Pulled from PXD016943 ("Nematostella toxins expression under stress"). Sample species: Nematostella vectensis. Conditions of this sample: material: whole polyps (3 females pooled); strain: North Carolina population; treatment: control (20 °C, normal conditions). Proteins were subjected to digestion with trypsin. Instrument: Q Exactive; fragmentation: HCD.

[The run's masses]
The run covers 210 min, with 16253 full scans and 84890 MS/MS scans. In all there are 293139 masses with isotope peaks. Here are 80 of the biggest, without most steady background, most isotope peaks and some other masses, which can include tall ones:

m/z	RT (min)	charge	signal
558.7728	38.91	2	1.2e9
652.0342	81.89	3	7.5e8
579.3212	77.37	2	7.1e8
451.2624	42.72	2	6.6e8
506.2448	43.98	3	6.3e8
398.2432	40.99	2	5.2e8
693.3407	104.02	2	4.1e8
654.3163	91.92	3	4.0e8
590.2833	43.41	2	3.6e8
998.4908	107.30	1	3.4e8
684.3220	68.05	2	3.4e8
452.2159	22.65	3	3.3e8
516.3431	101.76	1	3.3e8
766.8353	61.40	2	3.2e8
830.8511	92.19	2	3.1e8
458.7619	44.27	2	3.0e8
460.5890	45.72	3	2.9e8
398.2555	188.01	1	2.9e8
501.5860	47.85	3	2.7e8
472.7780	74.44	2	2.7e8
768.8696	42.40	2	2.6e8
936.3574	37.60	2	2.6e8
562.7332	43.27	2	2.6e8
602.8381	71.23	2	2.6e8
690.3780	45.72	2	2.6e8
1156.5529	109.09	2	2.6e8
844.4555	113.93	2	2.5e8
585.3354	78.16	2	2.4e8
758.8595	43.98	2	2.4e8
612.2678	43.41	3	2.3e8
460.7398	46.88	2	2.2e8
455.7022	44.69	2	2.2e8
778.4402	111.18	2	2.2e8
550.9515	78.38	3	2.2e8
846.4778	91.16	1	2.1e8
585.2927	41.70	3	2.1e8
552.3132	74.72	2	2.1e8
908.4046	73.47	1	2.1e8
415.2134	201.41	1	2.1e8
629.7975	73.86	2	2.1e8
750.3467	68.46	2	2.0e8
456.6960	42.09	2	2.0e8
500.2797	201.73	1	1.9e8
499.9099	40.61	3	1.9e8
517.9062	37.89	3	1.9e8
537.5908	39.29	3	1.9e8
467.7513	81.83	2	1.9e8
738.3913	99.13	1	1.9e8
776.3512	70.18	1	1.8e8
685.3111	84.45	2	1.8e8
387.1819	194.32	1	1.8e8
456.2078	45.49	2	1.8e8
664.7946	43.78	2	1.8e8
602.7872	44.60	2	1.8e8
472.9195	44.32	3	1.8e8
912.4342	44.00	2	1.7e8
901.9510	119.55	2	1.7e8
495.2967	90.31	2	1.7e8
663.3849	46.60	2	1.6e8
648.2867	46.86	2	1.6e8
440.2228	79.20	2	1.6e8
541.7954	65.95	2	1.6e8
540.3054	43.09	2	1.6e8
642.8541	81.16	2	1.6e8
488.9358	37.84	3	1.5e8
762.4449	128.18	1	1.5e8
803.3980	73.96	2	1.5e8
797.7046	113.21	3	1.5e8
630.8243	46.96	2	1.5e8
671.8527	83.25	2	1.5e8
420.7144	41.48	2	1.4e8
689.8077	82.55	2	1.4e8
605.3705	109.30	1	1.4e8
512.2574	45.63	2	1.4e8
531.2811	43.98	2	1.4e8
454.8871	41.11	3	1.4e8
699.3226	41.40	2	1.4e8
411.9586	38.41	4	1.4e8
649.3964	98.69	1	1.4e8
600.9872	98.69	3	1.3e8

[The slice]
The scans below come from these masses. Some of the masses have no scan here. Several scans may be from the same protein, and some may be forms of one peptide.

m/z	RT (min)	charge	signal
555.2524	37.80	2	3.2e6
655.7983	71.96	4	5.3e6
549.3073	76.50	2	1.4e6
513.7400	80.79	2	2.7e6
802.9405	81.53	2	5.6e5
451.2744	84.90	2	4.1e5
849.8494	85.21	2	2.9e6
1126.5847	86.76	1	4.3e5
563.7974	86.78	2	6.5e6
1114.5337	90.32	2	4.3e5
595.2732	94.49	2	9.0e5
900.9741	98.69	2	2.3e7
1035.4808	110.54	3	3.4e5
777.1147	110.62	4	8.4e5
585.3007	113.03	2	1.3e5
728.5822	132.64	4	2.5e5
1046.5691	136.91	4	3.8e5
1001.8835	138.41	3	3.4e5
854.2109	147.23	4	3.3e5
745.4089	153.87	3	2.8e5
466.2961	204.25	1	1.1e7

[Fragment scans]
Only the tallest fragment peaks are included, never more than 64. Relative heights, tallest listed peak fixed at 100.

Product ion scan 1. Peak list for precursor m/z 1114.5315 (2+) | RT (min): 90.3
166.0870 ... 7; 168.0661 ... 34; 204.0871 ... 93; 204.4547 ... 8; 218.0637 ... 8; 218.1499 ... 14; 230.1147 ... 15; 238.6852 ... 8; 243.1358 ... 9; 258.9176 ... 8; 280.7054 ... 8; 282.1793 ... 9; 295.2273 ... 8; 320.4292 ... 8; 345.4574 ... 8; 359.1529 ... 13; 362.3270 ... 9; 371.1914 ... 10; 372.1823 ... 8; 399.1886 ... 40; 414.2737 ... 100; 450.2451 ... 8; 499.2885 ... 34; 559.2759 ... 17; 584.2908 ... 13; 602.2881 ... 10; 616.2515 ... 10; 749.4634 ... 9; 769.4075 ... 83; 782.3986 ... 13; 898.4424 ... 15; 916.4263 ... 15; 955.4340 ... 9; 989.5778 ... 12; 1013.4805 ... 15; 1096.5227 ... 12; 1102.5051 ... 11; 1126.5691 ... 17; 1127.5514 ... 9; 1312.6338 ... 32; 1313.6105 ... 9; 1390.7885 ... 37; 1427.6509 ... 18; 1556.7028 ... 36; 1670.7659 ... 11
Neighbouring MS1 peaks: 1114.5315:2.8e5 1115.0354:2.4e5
Candidate: LSTQELEDGEIDEPEEPVAK - 0.99
Protein: Poly(A)-specific ribonuclease RNA-binding domain-containing protein (NEMVEDRAFT_v1g205373, A7S1J3)
Marked peaks: 218.1499 y2 | 230.1147 internal TQ | 243.1358 internal EL | 371.1914 internal QEL | 414.2737 y4 | 559.2759 b5 | 769.4075 y7 | 898.4424 y8 | 916.4263 b8 | 955.4340 b9-H2O | 1013.4805 y9 | 1102.5051 b10 | 1126.5691 y10 | 1312.6338 y12 | 1427.6509 y13 | 1556.7028 b14

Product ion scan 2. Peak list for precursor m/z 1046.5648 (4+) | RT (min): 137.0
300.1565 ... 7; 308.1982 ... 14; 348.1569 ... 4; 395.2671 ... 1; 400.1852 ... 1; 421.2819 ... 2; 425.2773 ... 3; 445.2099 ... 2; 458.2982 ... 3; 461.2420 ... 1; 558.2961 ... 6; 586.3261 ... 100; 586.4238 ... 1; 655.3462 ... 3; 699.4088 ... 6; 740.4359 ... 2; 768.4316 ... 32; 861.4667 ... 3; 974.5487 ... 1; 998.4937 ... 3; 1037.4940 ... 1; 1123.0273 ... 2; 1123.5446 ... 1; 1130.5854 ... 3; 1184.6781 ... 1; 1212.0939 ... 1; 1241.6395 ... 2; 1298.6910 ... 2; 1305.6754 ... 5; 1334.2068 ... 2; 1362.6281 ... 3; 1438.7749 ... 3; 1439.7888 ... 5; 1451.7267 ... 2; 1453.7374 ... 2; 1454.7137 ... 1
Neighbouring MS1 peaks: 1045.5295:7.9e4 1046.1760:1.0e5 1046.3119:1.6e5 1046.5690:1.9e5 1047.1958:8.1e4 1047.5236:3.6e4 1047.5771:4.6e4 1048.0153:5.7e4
Candidate: AAQELQKNDPPIPLAIVDATIESELAQKYEVQGYPTLK as its M+2 isotope - 0.60
Protein: Protein disulfide-isomerase (NEMVEDRAFT_v1g193399, A7STM8), if the peptide is right
Marked peaks: 400.1852 b4 | 458.2982 y4 | 998.4937 b9 | 1241.6395 y22++ | 1305.6754 b12 | 1438.7749 y26++

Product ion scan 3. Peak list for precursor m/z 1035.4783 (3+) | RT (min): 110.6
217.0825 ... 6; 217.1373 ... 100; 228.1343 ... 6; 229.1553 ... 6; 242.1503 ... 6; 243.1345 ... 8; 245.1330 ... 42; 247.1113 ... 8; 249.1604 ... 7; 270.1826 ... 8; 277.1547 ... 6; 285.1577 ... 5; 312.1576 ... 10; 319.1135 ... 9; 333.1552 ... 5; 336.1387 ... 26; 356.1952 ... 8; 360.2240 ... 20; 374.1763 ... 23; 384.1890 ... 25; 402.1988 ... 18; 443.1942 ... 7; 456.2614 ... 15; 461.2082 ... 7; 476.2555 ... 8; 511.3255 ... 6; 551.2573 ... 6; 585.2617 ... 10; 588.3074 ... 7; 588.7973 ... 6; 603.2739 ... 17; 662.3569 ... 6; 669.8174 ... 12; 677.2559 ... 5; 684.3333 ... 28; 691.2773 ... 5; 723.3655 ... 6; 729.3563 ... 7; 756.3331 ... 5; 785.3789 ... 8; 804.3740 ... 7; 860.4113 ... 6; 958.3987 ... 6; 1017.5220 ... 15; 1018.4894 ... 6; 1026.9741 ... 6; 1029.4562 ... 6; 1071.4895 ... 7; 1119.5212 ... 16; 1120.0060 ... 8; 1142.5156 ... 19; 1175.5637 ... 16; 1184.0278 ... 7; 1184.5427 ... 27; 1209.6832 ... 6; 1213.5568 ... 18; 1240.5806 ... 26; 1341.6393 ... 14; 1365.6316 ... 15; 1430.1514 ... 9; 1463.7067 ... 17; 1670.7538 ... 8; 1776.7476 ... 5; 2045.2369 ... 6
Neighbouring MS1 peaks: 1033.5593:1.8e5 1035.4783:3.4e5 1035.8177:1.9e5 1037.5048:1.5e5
Candidate: MLESYLEANNDVRDDYPFAHTFDAAAK as its M+1 isotope - 0.90
Protein: Protein disulfide-isomerase (NEMVEDRAFT_v1g193399, A7STM8)
Marked peaks: 217.0825 internal ES | 217.1373 a2 | 243.1345 internal LE | 245.1330 b2 | 249.1604 internal YL-CO | 277.1547 internal YL | 360.2240 y4 | 374.1763 b3 | 443.1942 b4-H2O | 461.2082 b4 | 588.3074 y11++ | 669.8174 y12++ | 723.3655 y7 | 1026.9741 y18++ | 1029.4562 precursor-NH3+++ | 1119.5212 y20++ | 1184.0278 y21++ | 1240.5806 y22++ | 1365.6316 y24++ | 1430.1514 y25++

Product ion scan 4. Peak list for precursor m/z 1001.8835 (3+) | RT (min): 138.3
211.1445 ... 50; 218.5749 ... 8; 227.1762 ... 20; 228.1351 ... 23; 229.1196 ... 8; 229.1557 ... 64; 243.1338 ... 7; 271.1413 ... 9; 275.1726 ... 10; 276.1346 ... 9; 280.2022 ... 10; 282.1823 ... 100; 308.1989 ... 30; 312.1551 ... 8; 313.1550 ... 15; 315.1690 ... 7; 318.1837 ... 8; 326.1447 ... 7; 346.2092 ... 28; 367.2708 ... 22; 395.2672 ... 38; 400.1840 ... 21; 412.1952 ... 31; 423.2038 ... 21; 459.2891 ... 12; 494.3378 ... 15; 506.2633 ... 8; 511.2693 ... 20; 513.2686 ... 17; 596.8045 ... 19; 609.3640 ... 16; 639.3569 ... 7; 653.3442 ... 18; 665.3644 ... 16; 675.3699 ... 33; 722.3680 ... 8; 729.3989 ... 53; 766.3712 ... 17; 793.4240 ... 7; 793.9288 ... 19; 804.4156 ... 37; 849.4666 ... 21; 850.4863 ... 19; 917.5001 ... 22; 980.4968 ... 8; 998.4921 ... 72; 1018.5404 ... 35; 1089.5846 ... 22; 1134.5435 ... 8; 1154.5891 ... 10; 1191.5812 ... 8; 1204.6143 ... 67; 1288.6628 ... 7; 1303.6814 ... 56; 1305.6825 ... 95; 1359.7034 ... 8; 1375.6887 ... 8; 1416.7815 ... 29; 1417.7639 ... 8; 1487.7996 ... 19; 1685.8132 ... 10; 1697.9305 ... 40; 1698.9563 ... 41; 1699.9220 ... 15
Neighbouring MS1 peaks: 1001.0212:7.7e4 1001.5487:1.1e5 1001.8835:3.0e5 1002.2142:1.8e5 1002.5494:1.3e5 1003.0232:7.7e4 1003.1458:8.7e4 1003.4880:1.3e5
Candidate: AAQELQKNDPPIPLAIVDATIESELAQK as its M+1 isotope - 0.99
Protein: Protein disulfide-isomerase (NEMVEDRAFT_v1g193399, A7STM8)
Marked peaks: 211.1445 internal PI | 243.1338 internal EL | 271.1413 b3 | 275.1726 y2 | 282.1823 internal PLA | 308.1989 internal PPI | 346.2092 y3 | 395.2672 internal IPLA | 400.1840 b4 | 459.2891 y4 | 494.3378 internal PLAIV | 513.2686 b5 | 596.8045 b11++ | 609.3640 internal PLAIVD | 653.3442 b12++ | 675.3699 y6 | 793.9288 b15++ | 804.4156 y7 | 849.4666 y16++ | 850.4863 b16++ | 917.5001 y8 | 980.4968 b9-H2O | 998.4921 b9 | 1018.5404 y9 | 1089.5846 y10 | 1204.6143 y11 | 1288.6628 b12-NH3 | 1303.6814 y12 | 1305.6825 b12 | 1416.7815 y13 | 1487.7996 y14 | 1697.9305 y16 | 1699.9220 b16

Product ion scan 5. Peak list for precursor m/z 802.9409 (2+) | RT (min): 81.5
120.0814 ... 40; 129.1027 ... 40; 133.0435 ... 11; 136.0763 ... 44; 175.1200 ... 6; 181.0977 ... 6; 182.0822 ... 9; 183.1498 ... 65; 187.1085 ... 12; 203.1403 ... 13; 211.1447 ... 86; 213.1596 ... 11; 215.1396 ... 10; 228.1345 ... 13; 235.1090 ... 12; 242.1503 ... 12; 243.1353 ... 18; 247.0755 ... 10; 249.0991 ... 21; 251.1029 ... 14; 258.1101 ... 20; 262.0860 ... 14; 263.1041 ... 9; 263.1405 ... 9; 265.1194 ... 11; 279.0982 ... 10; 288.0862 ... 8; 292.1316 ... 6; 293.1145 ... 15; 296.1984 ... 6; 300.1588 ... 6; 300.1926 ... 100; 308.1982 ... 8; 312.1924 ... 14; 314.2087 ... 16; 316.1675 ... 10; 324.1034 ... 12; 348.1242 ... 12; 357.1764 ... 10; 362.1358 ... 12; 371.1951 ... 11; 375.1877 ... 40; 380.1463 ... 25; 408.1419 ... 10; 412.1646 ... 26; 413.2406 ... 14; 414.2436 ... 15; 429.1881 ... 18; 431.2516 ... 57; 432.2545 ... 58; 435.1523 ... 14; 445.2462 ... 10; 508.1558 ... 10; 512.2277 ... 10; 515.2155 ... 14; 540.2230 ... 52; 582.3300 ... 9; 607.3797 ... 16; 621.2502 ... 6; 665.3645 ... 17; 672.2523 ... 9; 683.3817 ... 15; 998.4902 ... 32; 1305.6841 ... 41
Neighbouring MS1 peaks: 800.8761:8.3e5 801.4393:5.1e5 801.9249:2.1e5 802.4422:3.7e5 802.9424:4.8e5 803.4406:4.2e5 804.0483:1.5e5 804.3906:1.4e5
Candidate: AAQELQKNDPPIPLA - 0.35
Protein: Protein disulfide-isomerase (NEMVEDRAFT_v1g193399, A7STM8), if the peptide is right
Marked peaks: 203.1403 y2 | 300.1926 y3 | 607.3797 y6 | 998.4902 b9 | 1305.6841 b12

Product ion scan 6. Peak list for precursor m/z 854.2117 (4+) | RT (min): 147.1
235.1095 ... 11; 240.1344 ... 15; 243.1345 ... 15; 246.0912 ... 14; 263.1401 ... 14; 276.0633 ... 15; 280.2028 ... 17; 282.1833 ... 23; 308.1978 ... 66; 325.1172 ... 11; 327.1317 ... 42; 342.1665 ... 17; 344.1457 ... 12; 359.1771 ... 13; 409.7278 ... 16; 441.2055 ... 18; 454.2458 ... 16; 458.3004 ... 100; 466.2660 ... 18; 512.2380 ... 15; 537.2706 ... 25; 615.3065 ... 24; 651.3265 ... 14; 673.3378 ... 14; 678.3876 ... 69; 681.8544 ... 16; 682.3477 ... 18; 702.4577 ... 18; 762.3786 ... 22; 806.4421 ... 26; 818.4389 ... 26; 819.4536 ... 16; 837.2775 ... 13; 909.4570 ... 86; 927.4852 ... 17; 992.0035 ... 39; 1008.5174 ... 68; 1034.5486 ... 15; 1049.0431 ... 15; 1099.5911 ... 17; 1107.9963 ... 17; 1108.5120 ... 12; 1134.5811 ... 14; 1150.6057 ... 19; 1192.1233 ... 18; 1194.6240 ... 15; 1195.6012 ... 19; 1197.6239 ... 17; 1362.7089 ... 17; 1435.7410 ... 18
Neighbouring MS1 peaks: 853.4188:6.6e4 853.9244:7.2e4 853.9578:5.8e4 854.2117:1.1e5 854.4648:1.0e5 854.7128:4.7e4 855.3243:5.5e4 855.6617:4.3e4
Candidate: NDPPIPLAIVDATIESELAQKYEVQGYPTLK as its M+1 isotope - 0.90
Protein: Protein disulfide-isomerase (NEMVEDRAFT_v1g193399, A7STM8)
Marked peaks: 282.1833 internal PLA | 308.1978 internal PPI | 327.1317 b3 | 458.3004 y4 | 537.2706 b5 | 678.3876 y6 | 806.4421 y7 | 818.4389 b8 | 819.4536 y14++ | 927.4852 y16++ | 992.0035 y17++ | 1034.5486 y9 | 1099.5911 b21-H2O++ | 1134.5811 y20++ | 1192.1233 y21++ | 1197.6239 y10 | 1435.7410 y12-H2O

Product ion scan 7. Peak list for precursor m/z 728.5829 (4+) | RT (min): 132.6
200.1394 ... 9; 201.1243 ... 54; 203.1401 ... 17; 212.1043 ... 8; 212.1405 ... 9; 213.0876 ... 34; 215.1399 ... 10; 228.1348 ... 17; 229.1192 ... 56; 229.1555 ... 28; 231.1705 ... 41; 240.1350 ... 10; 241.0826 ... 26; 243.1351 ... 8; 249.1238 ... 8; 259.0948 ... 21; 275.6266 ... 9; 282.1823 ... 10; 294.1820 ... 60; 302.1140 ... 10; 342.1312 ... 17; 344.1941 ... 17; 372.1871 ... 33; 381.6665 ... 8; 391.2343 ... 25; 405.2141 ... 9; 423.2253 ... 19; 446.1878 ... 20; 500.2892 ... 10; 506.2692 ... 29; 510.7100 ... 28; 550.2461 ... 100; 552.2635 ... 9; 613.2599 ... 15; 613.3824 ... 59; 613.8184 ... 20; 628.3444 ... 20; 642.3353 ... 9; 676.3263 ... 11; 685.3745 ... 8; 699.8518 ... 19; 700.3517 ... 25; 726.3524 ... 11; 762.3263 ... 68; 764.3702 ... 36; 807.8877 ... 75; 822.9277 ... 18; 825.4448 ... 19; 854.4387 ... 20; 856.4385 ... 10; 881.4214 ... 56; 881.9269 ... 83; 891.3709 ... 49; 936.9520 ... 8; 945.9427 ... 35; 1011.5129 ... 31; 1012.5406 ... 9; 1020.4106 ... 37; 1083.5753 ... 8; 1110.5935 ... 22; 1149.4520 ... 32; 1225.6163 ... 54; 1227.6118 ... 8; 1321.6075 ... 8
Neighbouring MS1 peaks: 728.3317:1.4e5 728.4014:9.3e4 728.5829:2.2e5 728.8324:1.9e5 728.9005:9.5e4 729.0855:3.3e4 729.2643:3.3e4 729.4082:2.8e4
Candidate: FRMDPDEEEFSEDSLREFVEEFK as its M+1 isotope - 0.99
Protein: Protein disulfide-isomerase (NEMVEDRAFT_v1g193399, A7STM8)
Marked peaks: 201.1243 internal SL | 213.0876 internal DP | 229.1192 internal VE | 241.0826 internal EE-H2O | 259.0948 internal EE | 275.6266 b4++ | 294.1820 y2 | 342.1312 internal PDE | 381.6665 b6++ | 405.2141 y3-H2O | 423.2253 y3 | 446.1878 b7++ | 510.7100 b8++ | 550.2461 b4 | 552.2635 y4 | 642.3353 y10++ | 699.8518 y11++ | 700.3517 y11++ M+1 | 762.3263 b6 | 764.3702 y12++ | 807.8877 y13++ | 881.4214 y14++ | 881.9269 y14++ M+1 | 891.3709 b7 | 945.9427 y15++ | 1020.4106 b8 | 1149.4520 b9

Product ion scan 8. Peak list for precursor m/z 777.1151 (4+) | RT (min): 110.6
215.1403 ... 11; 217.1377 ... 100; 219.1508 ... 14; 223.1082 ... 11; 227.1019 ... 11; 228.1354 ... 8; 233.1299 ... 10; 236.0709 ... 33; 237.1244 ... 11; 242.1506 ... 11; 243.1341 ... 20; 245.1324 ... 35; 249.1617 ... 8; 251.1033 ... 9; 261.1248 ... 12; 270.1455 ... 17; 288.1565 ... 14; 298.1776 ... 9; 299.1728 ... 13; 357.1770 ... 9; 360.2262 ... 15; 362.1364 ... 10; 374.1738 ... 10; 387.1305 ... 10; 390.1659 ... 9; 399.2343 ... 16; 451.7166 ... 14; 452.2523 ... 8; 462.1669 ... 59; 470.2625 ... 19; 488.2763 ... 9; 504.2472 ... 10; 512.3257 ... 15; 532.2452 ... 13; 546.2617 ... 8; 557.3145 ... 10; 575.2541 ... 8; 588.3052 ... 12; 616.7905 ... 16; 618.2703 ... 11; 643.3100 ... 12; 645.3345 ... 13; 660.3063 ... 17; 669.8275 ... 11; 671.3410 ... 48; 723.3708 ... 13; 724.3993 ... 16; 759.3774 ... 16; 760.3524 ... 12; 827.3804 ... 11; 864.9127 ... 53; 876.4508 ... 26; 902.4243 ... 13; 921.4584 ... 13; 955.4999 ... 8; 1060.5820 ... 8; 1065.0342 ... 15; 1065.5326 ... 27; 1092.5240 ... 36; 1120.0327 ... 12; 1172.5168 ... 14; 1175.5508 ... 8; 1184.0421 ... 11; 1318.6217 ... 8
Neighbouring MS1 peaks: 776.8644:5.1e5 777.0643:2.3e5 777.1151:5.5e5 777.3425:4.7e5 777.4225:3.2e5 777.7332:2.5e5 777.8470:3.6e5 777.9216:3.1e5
Candidate: MLESYLEANNDVRDDYPFAHTFDAAAK as its M+2 isotope - 0.90
Protein: Protein disulfide-isomerase (NEMVEDRAFT_v1g193399, A7STM8)
Marked peaks: 217.1377 a2 | 245.1324 b2 | 360.2262 y4 | 374.1738 b3 | 588.3052 y11++ | 669.8275 y12++ | 723.3708 y7 | 827.3804 y22+++ | 1184.0421 y21++

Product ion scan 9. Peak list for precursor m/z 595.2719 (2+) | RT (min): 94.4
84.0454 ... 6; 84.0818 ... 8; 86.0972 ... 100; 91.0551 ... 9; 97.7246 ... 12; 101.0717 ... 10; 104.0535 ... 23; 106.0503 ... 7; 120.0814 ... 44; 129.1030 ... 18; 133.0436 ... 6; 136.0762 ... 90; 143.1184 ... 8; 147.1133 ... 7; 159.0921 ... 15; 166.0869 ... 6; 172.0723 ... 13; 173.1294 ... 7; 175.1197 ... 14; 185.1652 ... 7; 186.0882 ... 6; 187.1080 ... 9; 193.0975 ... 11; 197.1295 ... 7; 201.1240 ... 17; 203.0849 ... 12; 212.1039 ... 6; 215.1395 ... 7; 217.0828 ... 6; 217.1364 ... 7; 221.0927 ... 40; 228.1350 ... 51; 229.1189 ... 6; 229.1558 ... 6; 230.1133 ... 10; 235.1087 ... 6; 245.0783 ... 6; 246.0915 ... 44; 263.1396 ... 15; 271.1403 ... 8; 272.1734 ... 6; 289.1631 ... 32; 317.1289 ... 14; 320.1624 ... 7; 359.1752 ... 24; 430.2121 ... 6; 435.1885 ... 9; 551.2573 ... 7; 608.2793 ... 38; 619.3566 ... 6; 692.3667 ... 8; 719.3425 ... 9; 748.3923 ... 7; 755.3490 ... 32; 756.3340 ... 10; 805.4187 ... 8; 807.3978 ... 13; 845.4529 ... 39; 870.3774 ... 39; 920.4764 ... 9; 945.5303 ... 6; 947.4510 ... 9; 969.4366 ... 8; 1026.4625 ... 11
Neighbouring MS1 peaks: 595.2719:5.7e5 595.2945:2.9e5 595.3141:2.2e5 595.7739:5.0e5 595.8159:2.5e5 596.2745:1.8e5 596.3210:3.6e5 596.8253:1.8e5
Candidate: YGVDFGFDNR - 0.99
Protein: Protein disulfide-isomerase (NEMVEDRAFT_v1g193399, A7STM8)
Marked peaks: 120.0814 F immonium | 136.0762 Y immonium | 175.1197 y1 | 193.0975 a2 | 203.0849 b2-H2O | 221.0927 b2 | 289.1631 y2 | 320.1624 b3 | 435.1885 b4 | 551.2573 y4 | 608.2793 y5 | 755.3490 y6 | 870.3774 y7 | 969.4366 y8 | 1026.4625 y9

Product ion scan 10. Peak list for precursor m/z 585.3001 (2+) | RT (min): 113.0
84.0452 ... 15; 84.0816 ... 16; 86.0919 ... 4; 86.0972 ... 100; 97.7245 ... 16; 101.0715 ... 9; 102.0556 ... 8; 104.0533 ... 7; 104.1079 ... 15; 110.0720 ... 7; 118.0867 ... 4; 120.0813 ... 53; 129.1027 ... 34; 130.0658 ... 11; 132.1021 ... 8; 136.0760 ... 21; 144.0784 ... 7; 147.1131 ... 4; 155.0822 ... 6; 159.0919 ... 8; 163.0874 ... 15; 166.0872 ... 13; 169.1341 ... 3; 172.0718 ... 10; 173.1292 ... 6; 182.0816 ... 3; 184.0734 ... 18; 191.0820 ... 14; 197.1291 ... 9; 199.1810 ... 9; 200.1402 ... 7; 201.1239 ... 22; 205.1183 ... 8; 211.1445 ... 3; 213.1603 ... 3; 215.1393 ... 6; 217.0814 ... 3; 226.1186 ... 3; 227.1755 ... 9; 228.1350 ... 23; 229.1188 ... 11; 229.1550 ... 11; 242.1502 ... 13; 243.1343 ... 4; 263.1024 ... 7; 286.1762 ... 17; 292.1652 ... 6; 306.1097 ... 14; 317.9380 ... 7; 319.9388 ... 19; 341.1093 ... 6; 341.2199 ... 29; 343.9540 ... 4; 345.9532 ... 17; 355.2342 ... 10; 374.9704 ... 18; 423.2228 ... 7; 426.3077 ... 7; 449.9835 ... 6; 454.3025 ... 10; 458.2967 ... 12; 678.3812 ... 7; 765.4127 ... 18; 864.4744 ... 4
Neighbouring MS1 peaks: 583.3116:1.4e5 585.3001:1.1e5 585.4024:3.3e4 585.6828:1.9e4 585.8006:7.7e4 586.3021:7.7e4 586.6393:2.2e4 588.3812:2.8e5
Candidate: (+43.01)-FDVSGYPTLK - 0.70
Protein: Protein disulfide-isomerase (NEMVEDRAFT_v1g193399, A7STM8), if the peptide is right
Marked peaks: 84.0816 K-NH3 immonium | 86.0972 L/I immonium | 120.0813 F immonium | 129.1027 y1-H2O | 136.0760 Y immonium | 147.1131 y1 | 163.0874 a1 | 191.0820 b1 | 306.1097 b2 | 458.2967 y4 | 678.3812 y6 | 765.4127 y7 | 864.4744 y8

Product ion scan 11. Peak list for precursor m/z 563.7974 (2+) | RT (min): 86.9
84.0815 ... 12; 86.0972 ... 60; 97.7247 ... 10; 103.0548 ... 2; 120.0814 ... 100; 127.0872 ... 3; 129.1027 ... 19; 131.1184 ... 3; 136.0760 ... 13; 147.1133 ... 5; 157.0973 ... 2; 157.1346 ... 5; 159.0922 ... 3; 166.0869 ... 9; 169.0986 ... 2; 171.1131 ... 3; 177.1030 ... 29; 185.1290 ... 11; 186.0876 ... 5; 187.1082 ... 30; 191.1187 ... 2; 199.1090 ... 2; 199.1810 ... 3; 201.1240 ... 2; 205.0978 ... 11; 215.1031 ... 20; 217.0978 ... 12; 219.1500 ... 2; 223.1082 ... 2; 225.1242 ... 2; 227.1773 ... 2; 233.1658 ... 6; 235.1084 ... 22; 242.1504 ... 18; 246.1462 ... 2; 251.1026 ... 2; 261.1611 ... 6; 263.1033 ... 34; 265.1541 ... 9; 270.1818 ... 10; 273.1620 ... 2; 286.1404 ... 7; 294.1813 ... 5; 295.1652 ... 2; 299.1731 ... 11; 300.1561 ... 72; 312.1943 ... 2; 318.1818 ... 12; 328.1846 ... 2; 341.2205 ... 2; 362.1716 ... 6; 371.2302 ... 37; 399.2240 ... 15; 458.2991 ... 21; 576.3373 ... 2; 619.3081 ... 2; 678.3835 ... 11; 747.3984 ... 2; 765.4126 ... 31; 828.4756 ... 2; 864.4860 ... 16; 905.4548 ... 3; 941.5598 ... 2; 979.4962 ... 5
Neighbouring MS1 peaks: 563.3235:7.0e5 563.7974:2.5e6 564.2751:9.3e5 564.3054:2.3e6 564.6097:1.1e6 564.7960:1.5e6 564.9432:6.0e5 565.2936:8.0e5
Candidate: FDVSGYPTLK - 0.99
Protein: Protein disulfide-isomerase (NEMVEDRAFT_v1g193399, A7STM8)
Marked peaks: 84.0815 K-NH3 immonium | 86.0972 L/I immonium | 120.0814 F immonium | 129.1027 y1-H2O | 136.0760 Y immonium | 147.1133 y1 | 169.0986 internal VS-H2O | 171.1131 internal PT-CO | 187.1082 internal VS | 199.1090 internal PT | 215.1031 internal DV | 235.1084 a2 | 263.1033 b2 | 294.1813 internal PTL-H2O | 312.1943 internal PTL | 362.1716 b3 | 458.2991 y4 | 678.3835 y6 | 747.3984 y7-H2O | 765.4126 y7 | 864.4860 y8

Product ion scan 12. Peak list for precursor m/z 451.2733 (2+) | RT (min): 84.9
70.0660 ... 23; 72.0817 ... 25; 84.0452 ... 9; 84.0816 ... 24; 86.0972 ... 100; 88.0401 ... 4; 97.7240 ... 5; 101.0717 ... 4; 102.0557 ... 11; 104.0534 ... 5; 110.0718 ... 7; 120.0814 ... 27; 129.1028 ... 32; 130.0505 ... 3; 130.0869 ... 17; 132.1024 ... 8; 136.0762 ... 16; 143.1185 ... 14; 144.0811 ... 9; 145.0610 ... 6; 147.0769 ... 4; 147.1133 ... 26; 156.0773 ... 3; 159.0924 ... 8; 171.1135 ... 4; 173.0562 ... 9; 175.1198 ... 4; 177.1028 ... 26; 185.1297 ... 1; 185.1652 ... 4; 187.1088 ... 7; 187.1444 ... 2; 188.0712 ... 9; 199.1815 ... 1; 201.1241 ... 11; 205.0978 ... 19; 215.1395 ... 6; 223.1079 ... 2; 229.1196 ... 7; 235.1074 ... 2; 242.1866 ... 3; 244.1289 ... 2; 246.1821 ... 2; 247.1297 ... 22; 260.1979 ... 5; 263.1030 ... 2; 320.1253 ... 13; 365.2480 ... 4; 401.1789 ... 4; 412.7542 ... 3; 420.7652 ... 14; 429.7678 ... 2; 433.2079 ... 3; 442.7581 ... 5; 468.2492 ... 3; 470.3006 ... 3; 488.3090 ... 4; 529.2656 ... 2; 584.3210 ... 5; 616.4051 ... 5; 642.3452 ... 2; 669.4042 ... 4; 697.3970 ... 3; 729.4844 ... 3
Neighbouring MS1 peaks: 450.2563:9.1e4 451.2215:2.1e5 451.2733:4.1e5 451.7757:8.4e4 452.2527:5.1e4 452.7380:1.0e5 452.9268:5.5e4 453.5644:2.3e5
Candidate: (+43.01)-ELKDLIK - 0.90
Protein: Protein disulfide-isomerase (NEMVEDRAFT_v1g193399, A7STM8)
Marked peaks: 84.0452 E-H2O immonium | 84.0816 K-NH3 immonium | 86.0972 L/I immonium | 88.0401 D immonium | 102.0557 E immonium | 129.1028 y1-H2O | 130.0869 y1-NH3 | 145.0610 a1 | 147.1133 y1 | 173.0562 b1 | 242.1866 y2-H2O | 260.1979 y2 | 365.2480 y6++ | 442.7581 precursor-NH3++ | 470.3006 y4-H2O | 488.3090 y4 | 529.2656 b4 | 616.4051 y5 | 642.3452 b5 | 729.4844 y6

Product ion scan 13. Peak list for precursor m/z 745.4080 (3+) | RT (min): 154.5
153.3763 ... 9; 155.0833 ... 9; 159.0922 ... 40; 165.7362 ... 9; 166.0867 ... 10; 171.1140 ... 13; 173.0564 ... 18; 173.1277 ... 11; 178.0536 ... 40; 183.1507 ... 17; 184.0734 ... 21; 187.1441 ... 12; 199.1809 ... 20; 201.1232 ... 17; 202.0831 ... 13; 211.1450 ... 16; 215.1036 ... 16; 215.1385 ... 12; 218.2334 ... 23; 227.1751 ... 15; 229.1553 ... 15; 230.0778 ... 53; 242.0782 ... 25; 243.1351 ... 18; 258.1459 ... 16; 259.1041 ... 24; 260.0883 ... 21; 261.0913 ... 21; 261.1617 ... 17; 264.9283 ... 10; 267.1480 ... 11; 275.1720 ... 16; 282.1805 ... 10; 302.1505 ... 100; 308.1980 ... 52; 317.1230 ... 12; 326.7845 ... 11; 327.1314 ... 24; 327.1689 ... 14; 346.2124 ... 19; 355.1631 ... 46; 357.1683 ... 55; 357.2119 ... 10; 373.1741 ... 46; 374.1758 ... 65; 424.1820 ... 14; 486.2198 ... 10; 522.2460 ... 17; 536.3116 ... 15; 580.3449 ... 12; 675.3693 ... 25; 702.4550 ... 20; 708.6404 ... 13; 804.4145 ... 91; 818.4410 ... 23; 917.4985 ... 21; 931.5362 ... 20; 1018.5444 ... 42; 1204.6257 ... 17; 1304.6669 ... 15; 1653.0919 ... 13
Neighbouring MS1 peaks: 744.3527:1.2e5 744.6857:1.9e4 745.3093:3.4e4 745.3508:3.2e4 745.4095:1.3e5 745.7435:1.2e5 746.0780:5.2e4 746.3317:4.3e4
Candidate: NDPPIPLAIVDATIESELAQK - 0.99
Protein: Protein disulfide-isomerase (NEMVEDRAFT_v1g193399, A7STM8)
Marked peaks: 202.0831 a2 | 230.0778 b2 | 258.1459 y2-NH3 | 275.1720 y2 | 282.1805 internal PLA | 308.1980 internal PPI | 327.1314 b3 | 346.2124 y3 | 424.1820 b4 | 675.3693 y6 | 804.4145 y7 | 818.4410 b8 | 917.4985 y8 | 931.5362 b9 | 1018.5444 y9

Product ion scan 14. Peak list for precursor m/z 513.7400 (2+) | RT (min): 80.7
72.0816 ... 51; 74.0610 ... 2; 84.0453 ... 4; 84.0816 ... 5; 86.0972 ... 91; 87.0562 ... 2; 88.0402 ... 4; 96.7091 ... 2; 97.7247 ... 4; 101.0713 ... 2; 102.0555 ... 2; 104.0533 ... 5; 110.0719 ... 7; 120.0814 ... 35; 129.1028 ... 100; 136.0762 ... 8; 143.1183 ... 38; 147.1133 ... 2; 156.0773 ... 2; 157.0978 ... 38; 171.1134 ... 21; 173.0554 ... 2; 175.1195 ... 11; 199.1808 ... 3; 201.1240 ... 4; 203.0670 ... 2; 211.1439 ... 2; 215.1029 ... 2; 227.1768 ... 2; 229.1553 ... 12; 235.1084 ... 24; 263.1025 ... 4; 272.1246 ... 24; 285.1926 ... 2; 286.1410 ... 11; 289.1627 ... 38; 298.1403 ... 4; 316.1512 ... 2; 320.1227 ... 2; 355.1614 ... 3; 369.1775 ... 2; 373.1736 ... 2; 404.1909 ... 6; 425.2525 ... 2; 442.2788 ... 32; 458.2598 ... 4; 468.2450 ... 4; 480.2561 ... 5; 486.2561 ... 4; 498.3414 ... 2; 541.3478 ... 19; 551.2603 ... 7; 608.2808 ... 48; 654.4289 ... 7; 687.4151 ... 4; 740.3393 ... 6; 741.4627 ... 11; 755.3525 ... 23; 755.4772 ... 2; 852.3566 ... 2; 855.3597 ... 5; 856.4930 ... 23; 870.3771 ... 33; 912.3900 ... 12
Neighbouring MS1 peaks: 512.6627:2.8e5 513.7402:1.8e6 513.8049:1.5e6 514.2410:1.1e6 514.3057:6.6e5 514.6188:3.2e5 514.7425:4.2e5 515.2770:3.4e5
Against scan 9, the neutral mass is about 163.06 Da lighter. Shared peaks include scan 9's y1, y2, y4, y5, y6 and y7. Moved by the same mass: that scan's b3 to 157.0978 (b2 here), b4 to 272.1246 (b3 here).
Candidate: GVDFGFDNR - 0.99
Protein: Protein disulfide-isomerase (NEMVEDRAFT_v1g193399, A7STM8)
Marked peaks: 72.0816 V immonium | 87.0562 N immonium | 88.0402 D immonium | 120.0814 F immonium | 129.1028 a2 | 157.0978 b2 | 175.1195 y1 | 215.1029 internal VD | 235.1084 internal DF-CO | 263.1025 internal DF | 272.1246 b3 | 289.1627 y2 | 320.1227 internal DFG | 369.1775 y6-H2O++ | 404.1909 y3 | 551.2603 y4 | 608.2808 y5 | 755.3525 y6 | 852.3566 b8 | 870.3771 y7

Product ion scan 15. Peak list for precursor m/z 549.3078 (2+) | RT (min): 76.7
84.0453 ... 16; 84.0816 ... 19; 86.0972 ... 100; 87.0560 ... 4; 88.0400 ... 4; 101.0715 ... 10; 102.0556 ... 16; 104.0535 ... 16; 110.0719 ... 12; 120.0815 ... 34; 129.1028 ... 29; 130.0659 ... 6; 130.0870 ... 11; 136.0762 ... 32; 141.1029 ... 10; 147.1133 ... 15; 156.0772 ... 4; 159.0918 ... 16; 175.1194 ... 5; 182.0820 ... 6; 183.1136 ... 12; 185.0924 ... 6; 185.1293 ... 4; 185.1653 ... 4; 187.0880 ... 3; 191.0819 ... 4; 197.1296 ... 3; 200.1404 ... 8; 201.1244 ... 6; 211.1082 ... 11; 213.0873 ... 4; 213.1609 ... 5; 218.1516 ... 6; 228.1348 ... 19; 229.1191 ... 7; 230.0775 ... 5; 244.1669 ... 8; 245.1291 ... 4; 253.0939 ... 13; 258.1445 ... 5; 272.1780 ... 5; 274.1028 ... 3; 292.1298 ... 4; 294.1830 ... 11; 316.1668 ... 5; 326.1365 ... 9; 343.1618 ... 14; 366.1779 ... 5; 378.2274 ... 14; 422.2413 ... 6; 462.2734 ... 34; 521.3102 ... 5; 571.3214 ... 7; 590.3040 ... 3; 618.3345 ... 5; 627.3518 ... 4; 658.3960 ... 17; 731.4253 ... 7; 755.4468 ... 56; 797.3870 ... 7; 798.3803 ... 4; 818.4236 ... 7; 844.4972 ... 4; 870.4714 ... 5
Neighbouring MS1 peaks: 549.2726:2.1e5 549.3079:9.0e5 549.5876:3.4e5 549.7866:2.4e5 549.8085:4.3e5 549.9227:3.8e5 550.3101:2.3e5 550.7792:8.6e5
Candidate: LNDPPVPFAK - 0.99
Protein: Protein disulfide-isomerase (NEMVEDRAFT_v1g193399, A7STM8)
Marked peaks: 84.0816 K-NH3 immonium | 86.0972 L/I immonium | 87.0560 N immonium | 88.0400 D immonium | 120.0815 F immonium | 129.1028 y1-H2O | 130.0870 y1-NH3 | 147.1133 y1 | 185.0924 internal DP-CO | 197.1296 internal PV | 200.1404 a2 | 201.1244 y2-NH3 | 211.1082 b2-NH3 | 213.0873 internal DP | 218.1516 y2 | 228.1348 b2 | 230.0775 internal ND | 245.1291 internal PF | 294.1830 internal PPV | 316.1668 internal PFA | 326.1365 b3-NH3 | 343.1618 b3 | 378.2274 y7++ | 462.2734 y4 | 658.3960 y6 | 755.4468 y7 | 870.4714 y8

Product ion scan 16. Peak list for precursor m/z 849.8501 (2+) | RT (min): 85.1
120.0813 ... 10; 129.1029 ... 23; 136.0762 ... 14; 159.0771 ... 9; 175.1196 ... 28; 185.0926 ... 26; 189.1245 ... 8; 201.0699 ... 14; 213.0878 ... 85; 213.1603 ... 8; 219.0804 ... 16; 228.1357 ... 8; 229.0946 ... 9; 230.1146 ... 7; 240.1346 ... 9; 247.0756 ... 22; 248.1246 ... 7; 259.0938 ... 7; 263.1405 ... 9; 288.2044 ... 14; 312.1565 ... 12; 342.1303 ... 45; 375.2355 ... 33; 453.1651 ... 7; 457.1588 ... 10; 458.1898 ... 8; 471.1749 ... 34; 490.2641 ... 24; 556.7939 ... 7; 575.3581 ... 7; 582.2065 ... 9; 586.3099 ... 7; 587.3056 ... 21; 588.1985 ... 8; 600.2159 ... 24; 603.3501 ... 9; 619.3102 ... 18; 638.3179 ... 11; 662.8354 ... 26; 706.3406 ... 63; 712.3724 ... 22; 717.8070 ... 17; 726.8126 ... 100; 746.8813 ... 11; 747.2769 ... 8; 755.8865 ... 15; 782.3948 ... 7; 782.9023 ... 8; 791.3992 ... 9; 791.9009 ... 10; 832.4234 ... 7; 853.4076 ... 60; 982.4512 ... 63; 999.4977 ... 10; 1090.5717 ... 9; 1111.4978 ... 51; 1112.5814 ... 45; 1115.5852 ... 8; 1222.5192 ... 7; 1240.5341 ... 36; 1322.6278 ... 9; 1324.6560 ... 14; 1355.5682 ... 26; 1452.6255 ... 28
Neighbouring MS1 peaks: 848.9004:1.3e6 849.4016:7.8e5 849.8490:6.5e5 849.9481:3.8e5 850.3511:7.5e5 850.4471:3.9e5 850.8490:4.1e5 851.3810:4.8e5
Candidate: MDPDEEEFSEDSLR - 0.99
Protein: Protein disulfide-isomerase (NEMVEDRAFT_v1g193399, A7STM8)
Marked peaks: 120.0813 F immonium | 175.1196 y1 | 185.0926 internal DP-CO | 213.0878 internal DP | 219.0804 a2 | 247.0756 b2 | 259.0938 internal EE | 288.2044 y2 | 342.1303 internal PDE | 375.2355 y3 | 457.1588 internal DPDE | 471.1749 internal PDEE | 490.2641 y4 | 588.1985 b5 | 600.2159 internal PDEEE | 619.3102 y5 | 706.3406 y6 | 717.8070 y12-H2O++ | 726.8126 y12++ | 853.4076 y7 | 982.4512 y8 | 1111.4978 y9 | 1222.5192 y10-H2O | 1240.5341 y10 | 1355.5682 y11 | 1452.6255 y12

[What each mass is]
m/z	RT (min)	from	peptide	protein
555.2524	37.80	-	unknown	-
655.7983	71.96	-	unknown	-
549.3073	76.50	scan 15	LNDPPVPFAK	Protein disulfide-isomerase (A7STM8)
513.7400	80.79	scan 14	GVDFGFDNR	Protein disulfide-isomerase (A7STM8)
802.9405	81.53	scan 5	AAQELQKNDPPIPLA (only a guess)	Protein disulfide-isomerase (A7STM8), if the peptide is right
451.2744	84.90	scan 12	(+43.01)-ELKDLIK	Protein disulfide-isomerase (A7STM8)
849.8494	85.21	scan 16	MDPDEEEFSEDSLR	Protein disulfide-isomerase (A7STM8)
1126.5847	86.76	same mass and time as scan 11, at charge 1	FDVSGYPTLK	Protein disulfide-isomerase (A7STM8)
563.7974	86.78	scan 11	FDVSGYPTLK	Protein disulfide-isomerase (A7STM8)
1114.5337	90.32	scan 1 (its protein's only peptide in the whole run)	LSTQELEDGEIDEPEEPVAK	Poly(A)-specific ribonuclease RNA-binding domain-containing protein (A7S1J3) (rests on one peptide)
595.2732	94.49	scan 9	YGVDFGFDNR	Protein disulfide-isomerase (A7STM8)
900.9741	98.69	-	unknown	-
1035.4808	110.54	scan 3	MLESYLEANNDVRDDYPFAHTFDAAAK as its M+1 isotope	Protein disulfide-isomerase (A7STM8)
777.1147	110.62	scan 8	MLESYLEANNDVRDDYPFAHTFDAAAK as its M+2 isotope	Protein disulfide-isomerase (A7STM8)
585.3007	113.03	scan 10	(+43.01)-FDVSGYPTLK (uncertain)	Protein disulfide-isomerase (A7STM8), if the peptide is right
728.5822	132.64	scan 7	FRMDPDEEEFSEDSLREFVEEFK as its M+1 isotope	Protein disulfide-isomerase (A7STM8)
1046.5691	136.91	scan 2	AAQELQKNDPPIPLAIVDATIESELAQKYEVQGYPTLK as its M+2 isotope (uncertain)	Protein disulfide-isomerase (A7STM8), if the peptide is right
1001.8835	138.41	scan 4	AAQELQKNDPPIPLAIVDATIESELAQK as its M+1 isotope	Protein disulfide-isomerase (A7STM8)
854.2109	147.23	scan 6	NDPPIPLAIVDATIESELAQKYEVQGYPTLK as its M+1 isotope	Protein disulfide-isomerase (A7STM8)
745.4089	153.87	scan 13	NDPPIPLAIVDATIESELAQK	Protein disulfide-isomerase (A7STM8)
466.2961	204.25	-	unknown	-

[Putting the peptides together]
- Scans 3, 4, 6, 7, 8, 9, 11, 12, 13, 14, 15 and 16: 11 peptides of Protein disulfide-isomerase (NEMVEDRAFT_v1g193399, A7STM8). These scans cover residues 109-118, 131-140, 218-255, 318-344, 417-426, 484-506 and 621-627 of its 646 residues. Scans 2, 5 and 10 may belong here too.